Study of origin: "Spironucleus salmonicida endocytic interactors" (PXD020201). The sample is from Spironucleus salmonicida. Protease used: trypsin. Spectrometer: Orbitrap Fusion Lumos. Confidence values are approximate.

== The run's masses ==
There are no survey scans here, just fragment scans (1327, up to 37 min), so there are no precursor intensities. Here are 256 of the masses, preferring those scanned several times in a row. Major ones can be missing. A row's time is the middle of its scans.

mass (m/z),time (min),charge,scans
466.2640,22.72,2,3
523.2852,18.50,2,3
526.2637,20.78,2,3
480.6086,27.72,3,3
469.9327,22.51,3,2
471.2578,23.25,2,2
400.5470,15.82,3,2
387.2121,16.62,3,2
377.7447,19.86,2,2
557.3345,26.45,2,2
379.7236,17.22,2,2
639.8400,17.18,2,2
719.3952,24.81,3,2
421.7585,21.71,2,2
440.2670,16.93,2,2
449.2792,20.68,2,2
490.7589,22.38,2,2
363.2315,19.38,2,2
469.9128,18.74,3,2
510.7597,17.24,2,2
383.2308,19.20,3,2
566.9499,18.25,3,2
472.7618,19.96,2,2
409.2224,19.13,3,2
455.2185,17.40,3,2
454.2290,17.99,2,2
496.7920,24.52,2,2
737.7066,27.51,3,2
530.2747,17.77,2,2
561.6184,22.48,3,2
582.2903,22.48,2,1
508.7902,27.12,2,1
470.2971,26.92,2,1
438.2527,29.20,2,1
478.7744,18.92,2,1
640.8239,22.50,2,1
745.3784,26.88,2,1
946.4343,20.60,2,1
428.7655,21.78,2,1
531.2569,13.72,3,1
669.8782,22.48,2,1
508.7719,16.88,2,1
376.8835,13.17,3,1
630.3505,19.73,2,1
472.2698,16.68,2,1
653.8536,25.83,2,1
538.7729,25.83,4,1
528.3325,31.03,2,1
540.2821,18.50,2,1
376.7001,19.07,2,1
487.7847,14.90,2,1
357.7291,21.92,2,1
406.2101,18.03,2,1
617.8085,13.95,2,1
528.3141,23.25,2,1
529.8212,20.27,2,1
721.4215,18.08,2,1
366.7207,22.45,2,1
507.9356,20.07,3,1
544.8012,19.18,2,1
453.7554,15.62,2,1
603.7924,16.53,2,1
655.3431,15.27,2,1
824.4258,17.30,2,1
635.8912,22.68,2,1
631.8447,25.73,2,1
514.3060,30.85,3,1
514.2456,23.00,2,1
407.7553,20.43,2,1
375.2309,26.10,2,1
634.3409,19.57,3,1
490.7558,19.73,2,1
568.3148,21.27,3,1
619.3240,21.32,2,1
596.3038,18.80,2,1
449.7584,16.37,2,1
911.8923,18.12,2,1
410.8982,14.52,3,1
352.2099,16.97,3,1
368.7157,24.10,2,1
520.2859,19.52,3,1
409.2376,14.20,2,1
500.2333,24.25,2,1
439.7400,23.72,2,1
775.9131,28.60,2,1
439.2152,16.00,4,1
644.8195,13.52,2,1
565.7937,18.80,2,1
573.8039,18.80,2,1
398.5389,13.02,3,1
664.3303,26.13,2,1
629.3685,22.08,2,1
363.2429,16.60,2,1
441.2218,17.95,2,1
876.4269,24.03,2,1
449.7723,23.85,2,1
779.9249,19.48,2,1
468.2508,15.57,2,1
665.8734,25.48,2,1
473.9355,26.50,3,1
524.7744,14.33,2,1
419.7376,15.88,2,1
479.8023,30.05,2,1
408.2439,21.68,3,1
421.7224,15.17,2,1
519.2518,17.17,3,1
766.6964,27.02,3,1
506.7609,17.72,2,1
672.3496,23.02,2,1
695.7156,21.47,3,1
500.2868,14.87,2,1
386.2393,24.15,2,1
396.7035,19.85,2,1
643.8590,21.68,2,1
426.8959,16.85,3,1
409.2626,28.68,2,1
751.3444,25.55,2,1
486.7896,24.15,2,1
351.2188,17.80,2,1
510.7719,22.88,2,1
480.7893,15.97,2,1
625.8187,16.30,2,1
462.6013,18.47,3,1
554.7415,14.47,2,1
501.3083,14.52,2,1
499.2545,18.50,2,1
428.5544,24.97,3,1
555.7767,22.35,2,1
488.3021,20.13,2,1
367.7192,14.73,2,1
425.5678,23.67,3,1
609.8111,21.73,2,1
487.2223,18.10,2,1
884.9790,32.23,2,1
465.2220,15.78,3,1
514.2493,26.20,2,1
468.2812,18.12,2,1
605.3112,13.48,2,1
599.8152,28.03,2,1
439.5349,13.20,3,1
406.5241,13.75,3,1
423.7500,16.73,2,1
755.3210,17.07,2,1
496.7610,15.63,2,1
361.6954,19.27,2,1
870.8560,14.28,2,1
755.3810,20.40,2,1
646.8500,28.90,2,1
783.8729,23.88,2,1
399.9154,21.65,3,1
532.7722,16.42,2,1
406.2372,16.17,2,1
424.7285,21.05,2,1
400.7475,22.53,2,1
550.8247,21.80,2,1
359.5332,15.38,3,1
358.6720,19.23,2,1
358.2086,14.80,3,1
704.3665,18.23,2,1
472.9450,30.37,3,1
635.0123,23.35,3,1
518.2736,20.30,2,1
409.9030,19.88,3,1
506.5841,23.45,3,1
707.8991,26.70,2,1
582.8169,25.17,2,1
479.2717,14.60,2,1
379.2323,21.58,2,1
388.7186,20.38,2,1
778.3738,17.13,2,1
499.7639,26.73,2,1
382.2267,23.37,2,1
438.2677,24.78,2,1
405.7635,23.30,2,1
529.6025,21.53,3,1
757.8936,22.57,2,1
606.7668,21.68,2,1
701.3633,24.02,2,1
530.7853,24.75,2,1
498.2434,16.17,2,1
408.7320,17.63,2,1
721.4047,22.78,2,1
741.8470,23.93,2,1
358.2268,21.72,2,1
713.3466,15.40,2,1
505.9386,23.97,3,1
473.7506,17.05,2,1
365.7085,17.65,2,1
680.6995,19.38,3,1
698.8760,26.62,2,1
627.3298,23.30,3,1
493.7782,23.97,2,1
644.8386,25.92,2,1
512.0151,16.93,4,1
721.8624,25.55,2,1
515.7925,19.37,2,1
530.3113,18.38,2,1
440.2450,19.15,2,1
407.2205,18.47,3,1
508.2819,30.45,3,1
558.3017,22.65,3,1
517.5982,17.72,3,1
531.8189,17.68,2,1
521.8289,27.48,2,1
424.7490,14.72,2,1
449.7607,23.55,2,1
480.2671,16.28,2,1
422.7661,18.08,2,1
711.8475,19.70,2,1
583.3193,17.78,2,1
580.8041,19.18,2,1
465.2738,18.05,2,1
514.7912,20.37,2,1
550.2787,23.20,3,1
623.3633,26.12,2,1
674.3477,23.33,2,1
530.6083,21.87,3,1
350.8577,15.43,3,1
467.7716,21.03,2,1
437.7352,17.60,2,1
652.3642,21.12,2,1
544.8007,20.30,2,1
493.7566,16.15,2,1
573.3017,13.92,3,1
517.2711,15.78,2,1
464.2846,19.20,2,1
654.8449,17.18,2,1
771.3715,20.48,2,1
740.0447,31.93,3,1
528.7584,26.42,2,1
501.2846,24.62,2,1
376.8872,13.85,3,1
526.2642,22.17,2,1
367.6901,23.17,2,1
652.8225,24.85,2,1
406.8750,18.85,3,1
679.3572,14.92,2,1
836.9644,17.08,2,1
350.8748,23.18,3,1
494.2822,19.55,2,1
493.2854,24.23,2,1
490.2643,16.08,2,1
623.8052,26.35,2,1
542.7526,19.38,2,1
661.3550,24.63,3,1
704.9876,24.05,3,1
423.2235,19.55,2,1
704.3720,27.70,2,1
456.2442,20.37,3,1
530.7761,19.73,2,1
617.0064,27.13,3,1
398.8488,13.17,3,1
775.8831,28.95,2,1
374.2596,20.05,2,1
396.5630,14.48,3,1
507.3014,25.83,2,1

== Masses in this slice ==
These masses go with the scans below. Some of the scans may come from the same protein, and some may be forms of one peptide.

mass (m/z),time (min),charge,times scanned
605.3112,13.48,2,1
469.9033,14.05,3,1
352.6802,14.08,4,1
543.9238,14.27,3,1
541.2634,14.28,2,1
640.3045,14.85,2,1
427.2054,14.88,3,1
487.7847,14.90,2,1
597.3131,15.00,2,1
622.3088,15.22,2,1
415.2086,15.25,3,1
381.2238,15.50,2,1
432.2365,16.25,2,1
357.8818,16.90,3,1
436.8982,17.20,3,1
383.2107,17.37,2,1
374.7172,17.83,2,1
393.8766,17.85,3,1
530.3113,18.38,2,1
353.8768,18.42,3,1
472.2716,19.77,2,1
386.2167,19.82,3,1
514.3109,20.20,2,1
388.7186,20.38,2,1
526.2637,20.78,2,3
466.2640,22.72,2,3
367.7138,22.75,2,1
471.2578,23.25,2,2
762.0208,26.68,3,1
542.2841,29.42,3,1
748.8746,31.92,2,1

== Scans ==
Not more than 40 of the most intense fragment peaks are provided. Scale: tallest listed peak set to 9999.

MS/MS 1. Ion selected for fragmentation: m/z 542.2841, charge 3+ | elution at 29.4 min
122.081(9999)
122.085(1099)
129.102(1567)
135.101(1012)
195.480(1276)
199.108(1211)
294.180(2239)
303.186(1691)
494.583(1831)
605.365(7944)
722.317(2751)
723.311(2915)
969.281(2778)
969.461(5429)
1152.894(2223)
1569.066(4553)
Fragment matches:
y1-H2O: 129.102
y2: 294.180
y5 2+: 303.186
y5: 605.365
b5: 722.317
Candidate sequences:
* KEWYDVQAPTLFK [very likely]
Source protein: Ribosomal protein S3a (SS50377_11119, V6M581)

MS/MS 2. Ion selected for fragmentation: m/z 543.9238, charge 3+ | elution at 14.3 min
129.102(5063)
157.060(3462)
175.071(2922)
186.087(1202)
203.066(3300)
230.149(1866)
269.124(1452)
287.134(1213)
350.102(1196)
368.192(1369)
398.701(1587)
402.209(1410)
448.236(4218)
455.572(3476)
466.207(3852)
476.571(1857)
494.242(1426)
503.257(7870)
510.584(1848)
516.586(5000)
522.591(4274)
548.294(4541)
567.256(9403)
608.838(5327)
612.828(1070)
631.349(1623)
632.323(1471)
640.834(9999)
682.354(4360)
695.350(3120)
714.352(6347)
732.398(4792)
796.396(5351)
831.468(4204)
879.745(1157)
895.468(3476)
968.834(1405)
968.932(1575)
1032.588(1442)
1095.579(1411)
Fragment matches:
a2: 175.071
int. GQ: 186.087
b2: 203.066
int. TK: 230.149
int. GQT-H2O: 269.124
int. GQT: 287.134
b3: 350.102
y7 2+: 398.701
y4-CH4SO: 402.209
y8 2+: 448.236
y4: 466.207
y13 3+: 476.571
y5-CH4SO: 503.257
precursor-CH4SO 3+: 522.591
y10 2+: 548.294
y5: 567.256
y12-CH4SO 2+: 608.838
y6-CH4SO: 631.349
y12-NH3 2+: 632.323
y12 2+: 640.834
y13-CH4SO 2+: 682.354
y6: 695.350
y13 2+: 714.352
y7-CH4SO: 732.398
y7: 796.396
y8-CH4SO: 831.468
y8: 895.468
y10: 1095.579
Candidate sequences:
* SDM[Oxidation]GQTVVTKTSGM[Oxidation]R [near certain]
Source protein: Ribosomal protein S3a (SS50377_11119, V6M581)

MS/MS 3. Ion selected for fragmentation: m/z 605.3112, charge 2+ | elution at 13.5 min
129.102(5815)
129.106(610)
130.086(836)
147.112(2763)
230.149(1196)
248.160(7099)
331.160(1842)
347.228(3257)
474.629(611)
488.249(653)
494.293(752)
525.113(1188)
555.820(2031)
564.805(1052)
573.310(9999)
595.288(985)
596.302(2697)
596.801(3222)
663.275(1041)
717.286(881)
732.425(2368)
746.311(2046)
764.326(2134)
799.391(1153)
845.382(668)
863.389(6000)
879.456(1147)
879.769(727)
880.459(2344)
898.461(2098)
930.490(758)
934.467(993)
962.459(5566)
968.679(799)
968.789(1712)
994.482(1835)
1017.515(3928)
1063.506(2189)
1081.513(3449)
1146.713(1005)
Fragment matches:
y1-H2O: 129.102
y1-NH3: 130.086
y1: 147.112
y2-H2O: 230.149
y2: 248.160
b3: 331.160
y3: 347.228
precursor-CH4SO 2+: 573.310
precursor-H2O 2+: 596.302
precursor-NH3 2+: 596.801
b6: 663.275
y7: 732.425
b7-H2O: 746.311
b7: 764.326
b8-CH4SO: 799.391
b8-H2O: 845.382
b8: 863.389
y8: 879.456
b9-CH4SO: 898.461
y9-CH4SO: 930.490
a9: 934.467
b9: 962.459
y9: 994.482
y10-CH4SO: 1017.515
b10: 1063.506
y10: 1081.513
Candidate sequences:
* KSDM[Oxidation]GQTVVTK [near certain]
Source protein: Ribosomal protein S3a (SS50377_11119, V6M581)

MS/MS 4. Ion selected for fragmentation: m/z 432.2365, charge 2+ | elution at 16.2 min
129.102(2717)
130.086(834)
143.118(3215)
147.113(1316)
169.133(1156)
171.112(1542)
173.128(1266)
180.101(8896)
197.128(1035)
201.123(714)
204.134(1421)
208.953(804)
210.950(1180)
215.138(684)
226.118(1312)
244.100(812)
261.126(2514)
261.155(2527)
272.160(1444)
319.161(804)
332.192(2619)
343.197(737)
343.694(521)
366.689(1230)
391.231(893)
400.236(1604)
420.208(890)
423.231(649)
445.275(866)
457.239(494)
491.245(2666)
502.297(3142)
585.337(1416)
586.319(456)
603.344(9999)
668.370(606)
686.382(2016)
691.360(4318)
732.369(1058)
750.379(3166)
Fragment matches:
y1-H2O: 129.102
y1-NH3: 130.086
int. GL-CO: 143.118
y1: 147.113
int. GL: 171.112
b2-CH4SO: 197.128
b2: 261.126
y2: 261.155
int. TGL: 272.160
y3: 332.192
int. TGLA: 343.197
y7-H2O 2+: 366.689
precursor-CH4SO 2+: 400.236
precursor-H2O 2+: 423.231
y4: 445.275
y5: 502.297
y6-H2O: 585.337
y6-NH3: 586.319
y6: 603.344
y7-CH4SO: 686.382
y7-H2O: 732.369
y7: 750.379
Candidate sequences:
* LM[Oxidation]TGLANK [near certain]
Source protein: Ribosomal protein S3a (SS50377_11119, V6M581)

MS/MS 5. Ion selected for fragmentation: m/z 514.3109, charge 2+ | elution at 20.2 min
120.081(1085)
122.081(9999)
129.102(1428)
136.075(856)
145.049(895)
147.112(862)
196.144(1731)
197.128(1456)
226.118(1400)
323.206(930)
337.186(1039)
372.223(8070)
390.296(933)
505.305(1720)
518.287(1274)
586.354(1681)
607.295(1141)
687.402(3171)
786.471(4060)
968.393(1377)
Fragment matches:
y1-H2O: 129.102
y1: 147.112
int. PQ: 226.118
b3-H2O: 323.206
y3: 372.223
precursor-H2O 2+: 505.305
y5: 586.354
y6: 687.402
y7: 786.471
Candidate sequences:
* QIVTTLPQK [near certain]
Source protein: Uncharacterized protein (SS50377_15619, V6LUY3)

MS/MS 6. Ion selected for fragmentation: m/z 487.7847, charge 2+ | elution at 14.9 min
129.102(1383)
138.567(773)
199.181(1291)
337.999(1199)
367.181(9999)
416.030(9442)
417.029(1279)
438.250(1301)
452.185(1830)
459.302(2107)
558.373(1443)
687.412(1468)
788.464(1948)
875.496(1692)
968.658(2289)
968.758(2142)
Fragment matches:
y8 2+: 438.250
y4: 459.302
y5: 558.373
y6: 687.412
y7: 788.464
y8: 875.496
Candidate sequences:
* VSTEVVKGR [near certain]
Source protein: Ribosomal protein S3a (SS50377_11119, V6M581)

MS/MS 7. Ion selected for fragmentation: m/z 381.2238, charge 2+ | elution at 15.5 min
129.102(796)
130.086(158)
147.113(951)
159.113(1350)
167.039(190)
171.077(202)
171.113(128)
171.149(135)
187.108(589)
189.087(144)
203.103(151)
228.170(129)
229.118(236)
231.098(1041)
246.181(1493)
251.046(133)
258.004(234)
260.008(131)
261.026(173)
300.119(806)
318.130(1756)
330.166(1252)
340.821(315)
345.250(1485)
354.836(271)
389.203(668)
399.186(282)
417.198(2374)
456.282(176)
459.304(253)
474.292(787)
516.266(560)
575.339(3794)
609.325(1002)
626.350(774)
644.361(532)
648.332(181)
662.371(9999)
Relative to scan 6, the neutral mass is about 213.12 Da lighter. Moved by the same mass: scan 6's y4 to 246.181 (y2 here), y5 to 345.250 (y3 here), y6 to 474.292 (y4 here), y7 to 575.339 (y5 here), y8 to 662.371 (y6 here).
Fragment matches:
y1-H2O: 129.102
y1-NH3: 130.086
y1: 147.113
a2: 159.113
int. ST-H2O: 171.077
b2: 187.108
int. ST: 189.087
int. TE-CO: 203.103
y2-H2O: 228.170
int. EV: 229.118
int. TE: 231.098
y2: 246.181
int. STE-H2O: 300.119
int. STE: 318.130
int. TEV: 330.166
y3: 345.250
a4: 389.203
b4-H2O: 399.186
b4: 417.198
y4-H2O: 456.282
y4: 474.292
b5: 516.266
y5: 575.339
y6-H2O: 644.361
y6: 662.371
Candidate sequences:
* VSTEVVK [near certain]
Source protein: Ribosomal protein S3a (SS50377_11119, V6M581)

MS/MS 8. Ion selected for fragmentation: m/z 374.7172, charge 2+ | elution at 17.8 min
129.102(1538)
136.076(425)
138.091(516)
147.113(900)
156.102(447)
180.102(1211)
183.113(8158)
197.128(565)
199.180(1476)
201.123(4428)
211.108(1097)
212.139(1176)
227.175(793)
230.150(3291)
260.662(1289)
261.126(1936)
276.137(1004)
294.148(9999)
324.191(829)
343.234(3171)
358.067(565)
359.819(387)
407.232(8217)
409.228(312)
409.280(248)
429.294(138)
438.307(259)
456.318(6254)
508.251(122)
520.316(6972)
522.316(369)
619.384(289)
Fragment matches: no assignments
Candidate sequences: unidentified

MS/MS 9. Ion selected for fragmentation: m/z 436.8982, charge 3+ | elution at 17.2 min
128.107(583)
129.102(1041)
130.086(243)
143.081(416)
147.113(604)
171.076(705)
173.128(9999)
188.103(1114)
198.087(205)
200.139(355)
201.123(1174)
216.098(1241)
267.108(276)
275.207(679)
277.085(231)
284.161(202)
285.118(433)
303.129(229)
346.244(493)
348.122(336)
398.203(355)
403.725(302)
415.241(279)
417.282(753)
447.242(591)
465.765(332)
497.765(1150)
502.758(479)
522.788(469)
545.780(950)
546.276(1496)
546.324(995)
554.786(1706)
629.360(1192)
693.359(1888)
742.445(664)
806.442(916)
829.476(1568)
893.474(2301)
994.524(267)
Fragment matches:
y1-H2O: 129.102
y1-NH3: 130.086
int. AA: 143.081
y1: 147.113
a2: 173.128
int. NT-CO: 188.103
int. NT-H2O: 198.087
int. AK: 200.139
b2: 201.123
int. NT: 216.098
y2: 275.207
int. M[Oxidation]E: 277.085
int. NTS-H2O: 285.118
int. NTS: 303.129
y3: 346.244
int. M[Oxidation]EA: 348.122
b4-H2O: 398.203
y7 2+: 403.725
y8-CH4SO 2+: 415.241
y4: 417.282
y8 2+: 447.242
y9-CH4SO 2+: 465.765
y9 2+: 497.765
y10-CH4SO 2+: 522.788
y10-H2O 2+: 545.780
y10-NH3 2+: 546.276
y5: 546.324
y10 2+: 554.786
y6-CH4SO: 629.360
y6: 693.359
y7-CH4SO: 742.445
y7: 806.442
y8-CH4SO: 829.476
y8: 893.474
y9: 994.524
Candidate sequences:
* SINTSIM[Oxidation]EAAKK [near certain]
Source protein: Ribosomal protein S3a (SS50377_11119, V6M581)

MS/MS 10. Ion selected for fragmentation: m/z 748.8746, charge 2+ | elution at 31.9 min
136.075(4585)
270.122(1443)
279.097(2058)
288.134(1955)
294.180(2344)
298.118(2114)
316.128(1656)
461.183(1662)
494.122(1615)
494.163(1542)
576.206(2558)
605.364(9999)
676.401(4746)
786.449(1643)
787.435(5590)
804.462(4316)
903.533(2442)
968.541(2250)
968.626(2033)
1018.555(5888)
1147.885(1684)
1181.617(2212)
Fragment matches:
Imm-Y: 136.075
int. YD: 279.097
a2: 288.134
y2: 294.180
b2-H2O: 298.118
b2: 316.128
b3-H2O: 461.183
b4-H2O: 576.206
y5: 605.364
y6: 676.401
y7-H2O: 786.449
y7-NH3: 787.435
y7: 804.462
y8: 903.533
y9: 1018.555
y10: 1181.617
Candidate sequences:
* EWYDVQAPTLFK [near certain]
Source protein: Ribosomal protein S3a (SS50377_11119, V6M581)

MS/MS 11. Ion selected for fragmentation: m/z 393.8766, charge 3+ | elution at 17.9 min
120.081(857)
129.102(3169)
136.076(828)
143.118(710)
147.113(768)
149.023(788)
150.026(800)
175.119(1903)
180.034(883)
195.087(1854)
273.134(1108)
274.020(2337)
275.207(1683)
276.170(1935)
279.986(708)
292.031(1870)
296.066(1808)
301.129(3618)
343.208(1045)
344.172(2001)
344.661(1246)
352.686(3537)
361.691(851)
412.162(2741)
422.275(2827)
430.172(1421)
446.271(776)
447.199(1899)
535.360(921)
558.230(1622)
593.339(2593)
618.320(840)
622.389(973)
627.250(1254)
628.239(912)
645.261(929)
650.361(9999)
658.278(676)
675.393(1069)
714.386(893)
Fragment matches:
Imm-F: 120.081
y1-H2O: 129.102
Imm-Y: 136.076
y1: 147.113
a2: 273.134
y2: 275.207
b2: 301.129
b3-H2O: 412.162
y3: 422.275
b3: 430.172
y4: 535.360
b4: 558.230
y5: 622.389
b5-H2O: 627.250
b5-NH3: 628.239
b5: 645.261
Candidate sequences:
* HYEQSLFKK [near certain]
Source protein: Ribosomal protein S3a (SS50377_11119, V6M581)

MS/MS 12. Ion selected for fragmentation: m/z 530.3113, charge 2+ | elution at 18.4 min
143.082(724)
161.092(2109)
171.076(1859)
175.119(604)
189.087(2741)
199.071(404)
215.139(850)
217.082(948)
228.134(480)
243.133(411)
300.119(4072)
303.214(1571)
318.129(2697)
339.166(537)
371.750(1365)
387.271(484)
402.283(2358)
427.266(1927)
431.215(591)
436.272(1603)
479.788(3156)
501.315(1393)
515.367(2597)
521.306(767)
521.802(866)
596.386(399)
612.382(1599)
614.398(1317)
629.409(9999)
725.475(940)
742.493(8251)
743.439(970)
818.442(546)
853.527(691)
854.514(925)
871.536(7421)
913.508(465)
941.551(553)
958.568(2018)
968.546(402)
Fragment matches:
a2: 161.092
b2-H2O: 171.076
b2: 189.087
int. SE-H2O: 199.071
int. EL-CO: 215.139
int. SE: 217.082
int. LN: 228.134
int. EL: 243.133
b3-H2O: 300.119
y2: 303.214
b3: 318.129
y6 2+: 371.750
y3: 402.283
y7-H2O 2+: 427.266
b4: 431.215
y7 2+: 436.272
y8 2+: 479.788
y4: 515.367
precursor-H2O 2+: 521.306
precursor-NH3 2+: 521.802
y5-NH3: 612.382
y5: 629.409
y6: 742.493
y7-H2O: 853.527
y7-NH3: 854.514
y7: 871.536
b8: 913.508
y8: 958.568
Candidate sequences:
* TSELNLVRK [near certain]
Source protein: Ribosomal protein S3a (SS50377_11119, V6M581)

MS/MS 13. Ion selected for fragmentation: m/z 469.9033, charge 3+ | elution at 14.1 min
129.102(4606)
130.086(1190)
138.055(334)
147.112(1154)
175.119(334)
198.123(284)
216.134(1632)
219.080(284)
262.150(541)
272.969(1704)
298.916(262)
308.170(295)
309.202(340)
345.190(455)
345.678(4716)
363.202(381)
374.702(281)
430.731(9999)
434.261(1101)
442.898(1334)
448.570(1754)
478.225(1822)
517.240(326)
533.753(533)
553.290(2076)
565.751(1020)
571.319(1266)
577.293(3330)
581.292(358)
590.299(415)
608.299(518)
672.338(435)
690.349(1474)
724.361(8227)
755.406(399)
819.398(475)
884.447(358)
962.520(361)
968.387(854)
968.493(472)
Fragment matches:
y1-H2O: 129.102
y1-NH3: 130.086
y1: 147.112
b6 2+: 345.678
y4: 434.261
precursor-CH4SO 3+: 448.570
b10-H2O 2+: 565.751
y5: 571.319
b6-H2O: 672.338
b6: 690.349
y7-CH4SO: 755.406
y7: 819.398
y8-CH4SO: 884.447
Candidate sequences:
* KAM[Oxidation]LETM[Oxidation]HSSIK [very likely]
Source protein: Ribosomal protein S3a (SS50377_11119, V6M581)

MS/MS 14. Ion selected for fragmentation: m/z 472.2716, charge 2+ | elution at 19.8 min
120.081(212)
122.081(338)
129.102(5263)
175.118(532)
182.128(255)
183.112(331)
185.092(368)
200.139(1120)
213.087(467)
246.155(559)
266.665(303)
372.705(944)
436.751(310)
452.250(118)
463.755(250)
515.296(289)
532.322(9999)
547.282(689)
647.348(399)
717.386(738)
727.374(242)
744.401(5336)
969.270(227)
Fragment matches:
Imm-F: 120.081
y1: 175.118
b2-H2O: 182.128
b2-NH3: 183.112
int. PD-CO: 185.092
b2: 200.139
int. PD: 213.087
y4 2+: 266.665
y6 2+: 372.705
y7 2+: 436.751
precursor-NH3 2+: 463.755
y4-NH3: 515.296
y4: 532.322
y5: 647.348
y6-NH3: 727.374
y6: 744.401
Candidate sequences:
* AKPDPFLR [near certain]
Source protein: Ribosomal protein S3a (SS50377_11119, V6M581)

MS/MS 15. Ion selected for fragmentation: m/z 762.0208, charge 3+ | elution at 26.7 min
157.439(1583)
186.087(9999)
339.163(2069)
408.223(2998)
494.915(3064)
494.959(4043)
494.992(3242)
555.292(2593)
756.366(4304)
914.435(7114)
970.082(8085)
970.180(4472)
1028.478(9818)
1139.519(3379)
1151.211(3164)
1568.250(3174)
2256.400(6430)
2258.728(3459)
Fragment matches:
b2: 186.087
b4-NH3: 339.163
y3: 408.223
y4: 555.292
y6: 756.366
y8: 914.435
y9: 1028.478
y10-NH3: 1139.519
Candidate sequences:
* ANLGDLAENETQNGTSNFNFK [very likely]
Source protein: Ribosomal protein S3a (SS50377_11119, V6M581)

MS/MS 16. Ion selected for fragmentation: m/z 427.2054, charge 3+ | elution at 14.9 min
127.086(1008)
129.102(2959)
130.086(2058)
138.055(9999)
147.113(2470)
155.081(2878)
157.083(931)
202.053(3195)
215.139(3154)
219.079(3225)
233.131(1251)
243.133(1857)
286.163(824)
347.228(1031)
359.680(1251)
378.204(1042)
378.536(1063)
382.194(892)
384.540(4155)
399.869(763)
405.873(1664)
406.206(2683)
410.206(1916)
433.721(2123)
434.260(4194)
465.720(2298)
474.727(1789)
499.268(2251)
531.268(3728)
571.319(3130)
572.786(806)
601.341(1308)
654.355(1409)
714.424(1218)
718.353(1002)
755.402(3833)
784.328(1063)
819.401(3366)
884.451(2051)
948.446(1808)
Compared with scan 13, this peptide measures about 128.09 Da lighter. Recurring here: scan 13's y1, y4, y5 and y7.
Fragment matches:
y1-H2O: 129.102
y1-NH3: 130.086
y1: 147.113
b2-CH4SO: 155.081
b2: 219.079
y5 2+: 286.163
y3: 347.228
y6 2+: 359.680
y7-CH4SO 2+: 378.204
precursor-CH4SO 3+: 405.873
y7 2+: 410.206
y4: 434.260
y8-H2O 2+: 465.720
y8 2+: 474.727
y9-CH4SO 2+: 499.268
y9 2+: 531.268
y5: 571.319
y6-CH4SO: 654.355
y6: 718.353
y7-CH4SO: 755.402
y7: 819.401
y8-CH4SO: 884.451
y8: 948.446
Candidate sequences:
* AM[Oxidation]LETM[Oxidation]HSSIK [near certain]
Source protein: Ribosomal protein S3a (SS50377_11119, V6M581)

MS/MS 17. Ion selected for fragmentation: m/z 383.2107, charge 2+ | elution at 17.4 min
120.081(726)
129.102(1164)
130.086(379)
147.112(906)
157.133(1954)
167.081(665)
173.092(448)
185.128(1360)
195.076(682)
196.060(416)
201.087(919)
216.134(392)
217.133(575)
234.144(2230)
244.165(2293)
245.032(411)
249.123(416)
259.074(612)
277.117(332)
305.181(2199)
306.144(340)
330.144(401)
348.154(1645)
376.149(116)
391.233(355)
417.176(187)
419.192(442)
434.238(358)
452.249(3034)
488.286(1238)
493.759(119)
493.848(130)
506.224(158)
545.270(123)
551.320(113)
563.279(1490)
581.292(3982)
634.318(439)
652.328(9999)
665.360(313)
Fragment matches:
Imm-F: 120.081
y1-H2O: 129.102
y1-NH3: 130.086
y1: 147.112
a2: 157.133
int. AE-CO: 173.092
b2: 185.128
int. AE: 201.087
y2-H2O: 216.134
y2: 234.144
int. EF-CO: 249.123
int. EF: 277.117
y3: 305.181
int. FAS: 306.144
int. AEF-H2O: 330.144
int. AEF: 348.154
int. AEFA: 419.192
y4-H2O: 434.238
y4: 452.249
y5-H2O: 563.279
y5: 581.292
y6-H2O: 634.318
y6: 652.328
Candidate sequences:
* IAEFASK [near certain]
Source protein: Uncharacterized protein (SS50377_19176, V6LAL9)

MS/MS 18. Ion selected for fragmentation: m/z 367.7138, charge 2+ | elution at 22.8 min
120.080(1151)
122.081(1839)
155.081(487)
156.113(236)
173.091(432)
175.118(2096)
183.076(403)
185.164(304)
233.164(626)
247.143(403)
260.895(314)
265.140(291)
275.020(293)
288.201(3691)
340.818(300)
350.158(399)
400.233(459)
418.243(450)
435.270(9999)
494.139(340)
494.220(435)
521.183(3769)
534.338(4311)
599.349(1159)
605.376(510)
Fragment matches: no assignments
Candidate sequences: no confident match

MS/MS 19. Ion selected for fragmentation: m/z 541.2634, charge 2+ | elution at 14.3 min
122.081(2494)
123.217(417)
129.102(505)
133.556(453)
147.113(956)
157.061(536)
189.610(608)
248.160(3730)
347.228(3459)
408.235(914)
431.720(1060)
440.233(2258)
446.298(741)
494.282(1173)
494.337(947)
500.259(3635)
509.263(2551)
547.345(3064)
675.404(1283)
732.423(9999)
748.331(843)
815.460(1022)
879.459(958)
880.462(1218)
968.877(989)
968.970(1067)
Relative to scan 3, this peptide measures about 128.10 Da lighter. Shared peaks include scan 3's y1, y2, y3, y7 and y8.
Fragment matches:
y1-H2O: 129.102
y1: 147.113
y2: 248.160
y3: 347.228
y8-CH4SO 2+: 408.235
y8-NH3 2+: 431.720
y8 2+: 440.233
y4: 446.298
precursor-CH4SO 2+: 509.263
y5: 547.345
y6: 675.404
y7: 732.423
y8-CH4SO: 815.460
y8: 879.459
Candidate sequences:
* SDM[Oxidation]GQTVVTK [near certain]
Source protein: Ribosomal protein S3a (SS50377_11119, V6M581)

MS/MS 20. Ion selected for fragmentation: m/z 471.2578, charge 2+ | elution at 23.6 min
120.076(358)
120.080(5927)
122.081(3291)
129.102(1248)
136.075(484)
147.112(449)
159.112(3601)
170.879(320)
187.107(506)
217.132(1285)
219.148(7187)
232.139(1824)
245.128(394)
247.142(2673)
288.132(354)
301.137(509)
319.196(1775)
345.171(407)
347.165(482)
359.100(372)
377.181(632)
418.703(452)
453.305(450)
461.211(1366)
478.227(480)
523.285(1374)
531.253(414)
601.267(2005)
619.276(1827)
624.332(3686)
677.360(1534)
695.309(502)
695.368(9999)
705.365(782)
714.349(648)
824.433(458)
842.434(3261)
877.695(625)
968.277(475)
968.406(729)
Fragment matches:
Imm-F: 120.080
y1-H2O: 129.102
y1: 147.112
a2: 219.148
b2: 247.142
y3: 319.196
int. FATG: 377.181
y5: 523.285
y6: 624.332
y7-H2O: 677.360
y7: 695.368
y8-H2O: 824.433
y8: 842.434
Candidate sequences:
* VFATGFTAK [near certain]
Source protein: Ribosomal protein S3a (SS50377_11119, V6M581)

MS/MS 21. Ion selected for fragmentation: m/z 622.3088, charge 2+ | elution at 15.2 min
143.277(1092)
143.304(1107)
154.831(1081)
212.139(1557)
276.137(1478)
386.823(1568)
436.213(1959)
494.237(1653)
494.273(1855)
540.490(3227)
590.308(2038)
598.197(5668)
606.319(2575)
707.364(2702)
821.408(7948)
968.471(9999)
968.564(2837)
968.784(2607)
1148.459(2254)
Fragment matches:
b2-CH4SO: 212.139
b2: 276.137
y4: 436.213
precursor-CH4SO 2+: 590.308
y6: 606.319
y7: 707.364
y8: 821.408
y9: 968.471
Candidate sequences:
* M[Oxidation]KFNTAVSSSR [near certain]
Source protein: Ribosomal protein L26 (SS50377_15927, V6LU03)

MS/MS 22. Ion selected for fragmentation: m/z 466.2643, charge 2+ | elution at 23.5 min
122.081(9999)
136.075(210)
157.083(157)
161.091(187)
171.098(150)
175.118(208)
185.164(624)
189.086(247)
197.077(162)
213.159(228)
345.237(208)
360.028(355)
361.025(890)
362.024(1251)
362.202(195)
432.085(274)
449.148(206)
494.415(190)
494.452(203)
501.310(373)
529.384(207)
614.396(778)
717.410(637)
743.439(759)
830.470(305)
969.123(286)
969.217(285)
Against scan 12, the neutral mass is about 128.09 Da lighter. The peaks in common include that scan's b2. Shifted by that mass: that scan's y2 to 175.118 (y1 here), y5 to 501.310 (y4 here), y6 to 614.396 (y5 here), y7 to 743.439 (y6 here), y8 to 830.470 (y7 here).
Fragment matches:
a2: 161.091
y1: 175.118
b2: 189.086
y4: 501.310
y5: 614.396
y6: 743.439
y7: 830.470
Candidate sequences:
* TSELNLVR [very likely]
Source protein: Ribosomal protein S3a (SS50377_11119, V6M581)

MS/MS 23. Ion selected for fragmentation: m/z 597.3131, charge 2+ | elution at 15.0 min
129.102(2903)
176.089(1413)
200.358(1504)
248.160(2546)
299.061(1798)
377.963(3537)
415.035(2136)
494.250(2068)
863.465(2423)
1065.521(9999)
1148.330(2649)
Relative to scan 3, this peptide measures about 16.00 Da lighter. Shared peaks include that scan's y2. Moved by the same mass: scan 3's y8 to 863.465, y10 to 1065.521.
Fragment matches:
y1-H2O: 129.102
y2: 248.160
y8: 863.465
y10: 1065.521
Candidate sequences:
* KSDMGQTVVTK [very likely]
Source protein: Ribosomal protein S3a (SS50377_11119, V6M581)

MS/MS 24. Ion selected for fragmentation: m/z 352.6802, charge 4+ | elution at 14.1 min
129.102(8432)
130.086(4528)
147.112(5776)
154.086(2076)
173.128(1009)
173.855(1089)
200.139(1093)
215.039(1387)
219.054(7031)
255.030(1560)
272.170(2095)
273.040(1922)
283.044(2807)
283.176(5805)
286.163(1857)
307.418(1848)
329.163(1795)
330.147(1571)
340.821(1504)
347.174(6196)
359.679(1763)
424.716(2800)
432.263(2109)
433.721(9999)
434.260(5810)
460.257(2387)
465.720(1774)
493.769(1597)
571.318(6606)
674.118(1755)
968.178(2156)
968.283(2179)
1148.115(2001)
Same neutral mass as scan 13, in a different charge state and at about the same time. Recurring here: that scan's y1, y4 and y5.
Fragment matches:
y1-H2O: 129.102
y1-NH3: 130.086
y1: 147.112
b2: 200.139
b3-CH4SO: 283.176
y5 2+: 286.163
b3-H2O: 329.163
b3-NH3: 330.147
b3: 347.174
y6 2+: 359.679
a4: 432.263
y4: 434.260
b4: 460.257
y8-H2O 2+: 465.720
y5: 571.318
Candidate sequences:
* KAM[Oxidation]LETM[Oxidation]HSSIK [near certain]
Source protein: Ribosomal protein S3a (SS50377_11119, V6M581)

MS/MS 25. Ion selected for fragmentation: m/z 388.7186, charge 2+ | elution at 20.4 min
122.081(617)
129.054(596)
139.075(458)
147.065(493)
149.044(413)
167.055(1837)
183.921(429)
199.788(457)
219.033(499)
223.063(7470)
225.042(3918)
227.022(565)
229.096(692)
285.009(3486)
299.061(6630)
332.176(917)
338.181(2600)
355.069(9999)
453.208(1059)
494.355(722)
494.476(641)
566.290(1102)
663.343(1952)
Fragment matches: no assignments
Candidate sequences: no reliable match

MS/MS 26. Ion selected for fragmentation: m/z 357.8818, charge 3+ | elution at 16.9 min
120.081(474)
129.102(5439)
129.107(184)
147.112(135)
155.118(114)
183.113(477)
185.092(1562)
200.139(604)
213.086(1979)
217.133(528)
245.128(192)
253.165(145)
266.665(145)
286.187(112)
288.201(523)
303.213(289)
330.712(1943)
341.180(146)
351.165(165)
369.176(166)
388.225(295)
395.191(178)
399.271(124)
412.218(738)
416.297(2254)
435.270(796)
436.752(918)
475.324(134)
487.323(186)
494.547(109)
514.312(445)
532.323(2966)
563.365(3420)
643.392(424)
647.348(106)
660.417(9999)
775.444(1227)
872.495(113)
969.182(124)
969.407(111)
Against scan 14, this peptide measures about 128.09 Da heavier. Shared peaks include scan 14's b2. Shifted by that mass, divided by the ion's charge: scan 14's y1 to 303.213 (y2 here), y4 to 660.417 (y5 here), y4 2+ to 330.712 (y5 2+ here), y5 to 775.444 (y6 here), y6 to 872.495 (y7 here).
Fragment matches:
Imm-F: 120.081
y1-H2O: 129.102
y1: 147.112
b2-NH3: 183.113
int. PD-CO: 185.092
b2: 200.139
int. PD: 213.086
int. PF-CO: 217.133
int. PF: 245.128
y2-NH3: 286.187
y2: 303.213
y5 2+: 330.712
int. KPD: 341.180
y6 2+: 388.225
b4-NH3: 395.191
y3-NH3: 399.271
b4: 412.218
y3: 416.297
y7 2+: 436.752
int. PFLR: 514.312
y4: 563.365
y5-NH3: 643.392
y5: 660.417
y6: 775.444
y7: 872.495
Candidate sequences:
* AKPDPFLRK [near certain]
Source protein: Ribosomal protein S3a (SS50377_11119, V6M581)

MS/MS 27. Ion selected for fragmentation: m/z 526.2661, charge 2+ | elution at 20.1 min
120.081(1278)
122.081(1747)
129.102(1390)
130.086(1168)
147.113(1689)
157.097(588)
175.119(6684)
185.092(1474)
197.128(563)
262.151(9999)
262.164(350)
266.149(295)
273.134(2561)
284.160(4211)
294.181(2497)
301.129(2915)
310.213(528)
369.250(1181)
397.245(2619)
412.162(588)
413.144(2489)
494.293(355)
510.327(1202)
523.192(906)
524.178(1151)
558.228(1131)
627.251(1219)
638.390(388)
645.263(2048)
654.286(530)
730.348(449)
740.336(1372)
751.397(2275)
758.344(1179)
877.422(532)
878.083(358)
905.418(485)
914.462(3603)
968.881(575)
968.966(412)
Compared with scan 11, the neutral mass is about 128.09 Da lighter. Recurring here: that scan's b2, b4, b5 and y1. Moved by the same mass: that scan's y3 to 294.181 (y2 here), y5 to 494.293 (y4 here).
Fragment matches:
Imm-F: 120.081
y1-H2O: 129.102
y1-NH3: 130.086
y1: 147.113
a2: 273.134
y2: 294.181
b2: 301.129
b3-H2O: 412.162
y4: 494.293
b4: 558.228
b5-H2O: 627.251
b5: 645.263
a6: 730.348
b6-H2O: 740.336
y6: 751.397
b6: 758.344
a7: 877.422
b7: 905.418
y7: 914.462
Candidate sequences:
* HYEQSLFK [near certain]
Source protein: Ribosomal protein S3a (SS50377_11119, V6M581)

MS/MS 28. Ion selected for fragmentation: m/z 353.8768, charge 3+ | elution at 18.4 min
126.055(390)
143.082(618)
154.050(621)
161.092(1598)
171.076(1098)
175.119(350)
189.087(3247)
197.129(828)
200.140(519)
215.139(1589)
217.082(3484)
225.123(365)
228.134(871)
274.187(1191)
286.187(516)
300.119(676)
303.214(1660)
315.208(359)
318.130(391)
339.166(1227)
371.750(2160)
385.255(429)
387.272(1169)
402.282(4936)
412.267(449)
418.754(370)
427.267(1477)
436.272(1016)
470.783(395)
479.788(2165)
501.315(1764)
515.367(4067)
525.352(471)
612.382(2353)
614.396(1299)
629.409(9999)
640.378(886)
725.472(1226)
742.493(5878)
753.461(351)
Same neutral mass as scan 12, in a different charge state and at about the same time. The peaks in common include that scan's y2, y3, y4, y5, y6, y6 2+, y7 2+ and y8 2+.
Fragment matches:
a2: 161.092
b2-H2O: 171.076
b2: 189.087
int. LN-CO: 200.140
int. SE: 217.082
int. LN: 228.134
y2-NH3: 286.187
b3-H2O: 300.119
y2: 303.214
y5 2+: 315.208
b3: 318.130
y6 2+: 371.750
y3-NH3: 385.255
y3: 402.282
y7-H2O 2+: 427.267
y7 2+: 436.272
y8-H2O 2+: 470.783
y8 2+: 479.788
y4: 515.367
y5-NH3: 612.382
y5: 629.409
y6-NH3: 725.472
y6: 742.493
Candidate sequences:
* TSELNLVRK [near certain]
Source protein: Ribosomal protein S3a (SS50377_11119, V6M581)

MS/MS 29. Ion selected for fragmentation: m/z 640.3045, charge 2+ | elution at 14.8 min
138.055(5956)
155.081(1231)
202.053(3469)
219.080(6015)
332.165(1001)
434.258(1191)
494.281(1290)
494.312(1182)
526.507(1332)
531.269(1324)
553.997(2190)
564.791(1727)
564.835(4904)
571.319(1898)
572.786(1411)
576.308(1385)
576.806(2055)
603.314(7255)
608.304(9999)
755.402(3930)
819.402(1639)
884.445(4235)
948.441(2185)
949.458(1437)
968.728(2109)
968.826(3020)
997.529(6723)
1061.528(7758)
The same neutral mass as scan 16, at another charge and at about the same time. Recurring here: that scan's b2, y4, y5, y7, y8 and y9 2+.
Fragment matches:
b2-CH4SO: 155.081
b2: 219.080
b3: 332.165
y4: 434.258
y9 2+: 531.269
y5: 571.319
precursor-CH4SO 2+: 608.304
y7-CH4SO: 755.402
y7: 819.402
y8-CH4SO: 884.445
y8: 948.441
y9-CH4SO: 997.529
y9: 1061.528
Candidate sequences:
* AM[Oxidation]LETM[Oxidation]HSSIK [near certain]
Source protein: Ribosomal protein S3a (SS50377_11119, V6M581)

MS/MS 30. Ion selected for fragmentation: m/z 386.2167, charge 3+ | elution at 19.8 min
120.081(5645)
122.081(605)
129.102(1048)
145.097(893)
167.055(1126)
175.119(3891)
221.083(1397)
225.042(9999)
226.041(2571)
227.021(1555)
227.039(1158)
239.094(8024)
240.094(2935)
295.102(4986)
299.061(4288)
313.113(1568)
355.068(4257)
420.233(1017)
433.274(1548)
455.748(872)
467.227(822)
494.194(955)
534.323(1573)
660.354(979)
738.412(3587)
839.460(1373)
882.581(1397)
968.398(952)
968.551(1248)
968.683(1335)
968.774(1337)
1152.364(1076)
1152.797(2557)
Compared with scan 20, the neutral mass is about 215.13 Da heavier. Shifted by that mass: scan 20's y3 to 534.323 (y5 here), y5 to 738.412 (y7 here), y6 to 839.460 (y8 here).
Fragment matches:
Imm-F: 120.081
y1-H2O: 129.102
y8 2+: 420.233
y4: 433.274
y9 2+: 455.748
y5: 534.323
y7: 738.412
y8: 839.460
Candidate sequences:
* VFATGFTAKSK [near certain]
Source protein: Ribosomal protein S3a (SS50377_11119, V6M581)

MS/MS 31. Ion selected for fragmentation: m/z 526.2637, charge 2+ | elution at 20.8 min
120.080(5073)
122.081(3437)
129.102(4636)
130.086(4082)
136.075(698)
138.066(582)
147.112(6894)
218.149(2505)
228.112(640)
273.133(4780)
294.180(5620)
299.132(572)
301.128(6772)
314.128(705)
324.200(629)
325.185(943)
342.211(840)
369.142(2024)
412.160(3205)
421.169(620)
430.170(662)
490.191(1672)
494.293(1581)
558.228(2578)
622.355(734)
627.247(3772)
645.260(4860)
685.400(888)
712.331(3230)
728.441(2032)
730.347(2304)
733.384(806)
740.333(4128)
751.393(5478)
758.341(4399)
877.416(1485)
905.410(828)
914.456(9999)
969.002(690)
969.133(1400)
Same precursor as scan 27. Recurring here: scan 27's b5, b6, b7, y1, y2, y4, y6 and y7.
Fragment matches:
Imm-F: 120.080
y1-H2O: 129.102
y1-NH3: 130.086
Imm-Y: 136.075
y1: 147.112
a2: 273.133
y2: 294.180
b2: 301.128
b5-H2O 2+: 314.128
b3-H2O: 412.160
int. YEQ: 421.169
b3: 430.170
y4: 494.293
b4: 558.228
y5: 622.355
b5-H2O: 627.247
b5: 645.260
a6: 730.347
y6-H2O: 733.384
b6-H2O: 740.333
y6: 751.393
b6: 758.341
a7: 877.416
b7: 905.410
y7: 914.456
Candidate sequences:
* HYEQSLFK [near certain]
Source protein: Ribosomal protein S3a (SS50377_11119, V6M581)

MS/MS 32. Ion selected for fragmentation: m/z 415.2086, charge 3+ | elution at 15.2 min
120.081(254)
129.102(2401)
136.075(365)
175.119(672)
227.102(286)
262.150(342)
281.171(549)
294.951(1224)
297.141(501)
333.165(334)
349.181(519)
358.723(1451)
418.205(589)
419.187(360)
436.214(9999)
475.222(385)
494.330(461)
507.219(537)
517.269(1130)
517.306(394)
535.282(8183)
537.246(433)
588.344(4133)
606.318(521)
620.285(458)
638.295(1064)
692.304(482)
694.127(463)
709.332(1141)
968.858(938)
Fragment matches:
Imm-F: 120.081
y1: 175.119
y2: 262.150
y3: 349.181
y4-H2O: 418.205
y4-NH3: 419.187
y4: 436.214
y5-H2O: 517.269
y5: 535.282
b4: 537.246
y6: 606.318
b5-H2O: 620.285
b5: 638.295
b6-NH3: 692.304
b6: 709.332
Candidate sequences:
* M[Oxidation]KFNTAVSSSR [near certain]
Source protein: Ribosomal protein L26 (SS50377_15927, V6LU03)

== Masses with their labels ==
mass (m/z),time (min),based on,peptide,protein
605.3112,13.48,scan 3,KSDM[Oxidation]GQTVVTK,Ribosomal protein S3a (V6M581)
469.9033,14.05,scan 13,KAM[Oxidation]LETM[Oxidation]HSSIK,Ribosomal protein S3a (V6M581)
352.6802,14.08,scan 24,KAM[Oxidation]LETM[Oxidation]HSSIK,Ribosomal protein S3a (V6M581)
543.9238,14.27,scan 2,SDM[Oxidation]GQTVVTKTSGM[Oxidation]R,Ribosomal protein S3a (V6M581)
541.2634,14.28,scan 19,SDM[Oxidation]GQTVVTK,Ribosomal protein S3a (V6M581)
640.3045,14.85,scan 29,AM[Oxidation]LETM[Oxidation]HSSIK,Ribosomal protein S3a (V6M581)
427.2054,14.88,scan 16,AM[Oxidation]LETM[Oxidation]HSSIK,Ribosomal protein S3a (V6M581)
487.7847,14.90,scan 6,VSTEVVKGR,Ribosomal protein S3a (V6M581)
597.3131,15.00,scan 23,KSDMGQTVVTK,Ribosomal protein S3a (V6M581)
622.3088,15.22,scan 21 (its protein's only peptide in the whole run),M[Oxidation]KFNTAVSSSR,Ribosomal protein L26 (V6LU03) (rests on one peptide)
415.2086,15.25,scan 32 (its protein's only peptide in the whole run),M[Oxidation]KFNTAVSSSR,Ribosomal protein L26 (V6LU03) (rests on one peptide)
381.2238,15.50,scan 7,VSTEVVK,Ribosomal protein S3a (V6M581)
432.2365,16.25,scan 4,LM[Oxidation]TGLANK,Ribosomal protein S3a (V6M581)
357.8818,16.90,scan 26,AKPDPFLRK,Ribosomal protein S3a (V6M581)
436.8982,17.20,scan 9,SINTSIM[Oxidation]EAAKK,Ribosomal protein S3a (V6M581)
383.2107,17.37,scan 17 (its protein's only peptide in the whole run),IAEFASK,Uncharacterized protein (V6LAL9) (rests on one peptide)
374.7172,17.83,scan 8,not assigned,-
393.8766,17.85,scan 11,HYEQSLFKK,Ribosomal protein S3a (V6M581)
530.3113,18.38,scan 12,TSELNLVRK,Ribosomal protein S3a (V6M581)
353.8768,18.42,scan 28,TSELNLVRK,Ribosomal protein S3a (V6M581)
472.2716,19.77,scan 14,AKPDPFLR,Ribosomal protein S3a (V6M581)
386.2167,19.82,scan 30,VFATGFTAKSK,Ribosomal protein S3a (V6M581)
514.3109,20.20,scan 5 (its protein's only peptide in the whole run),QIVTTLPQK,Uncharacterized protein (V6LUY3) (rests on one peptide)
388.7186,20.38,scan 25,not assigned,-
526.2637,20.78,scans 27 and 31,HYEQSLFK,Ribosomal protein S3a (V6M581)
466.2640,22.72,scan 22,TSELNLVR,Ribosomal protein S3a (V6M581)
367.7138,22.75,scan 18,not assigned,-
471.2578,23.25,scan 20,VFATGFTAK,Ribosomal protein S3a (V6M581)
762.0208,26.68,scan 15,ANLGDLAENETQNGTSNFNFK,Ribosomal protein S3a (V6M581)
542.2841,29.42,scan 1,KEWYDVQAPTLFK,Ribosomal protein S3a (V6M581)
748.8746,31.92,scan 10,EWYDVQAPTLFK,Ribosomal protein S3a (V6M581)

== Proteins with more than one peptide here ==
- Scans 1, 2, 3, 4, 6, 7, 9, 10, 11, 12, 13, 14, 15, 16, 19, 20, 22, 23, 24, 26, 27, 28, 29, 30 and 31: 20 peptides of Ribosomal protein S3a (SS50377_11119, V6M581). These scans cover residues 17-62, 66-86, 107-115, 136-146, 157-176 and 183-202 of its 245 residues.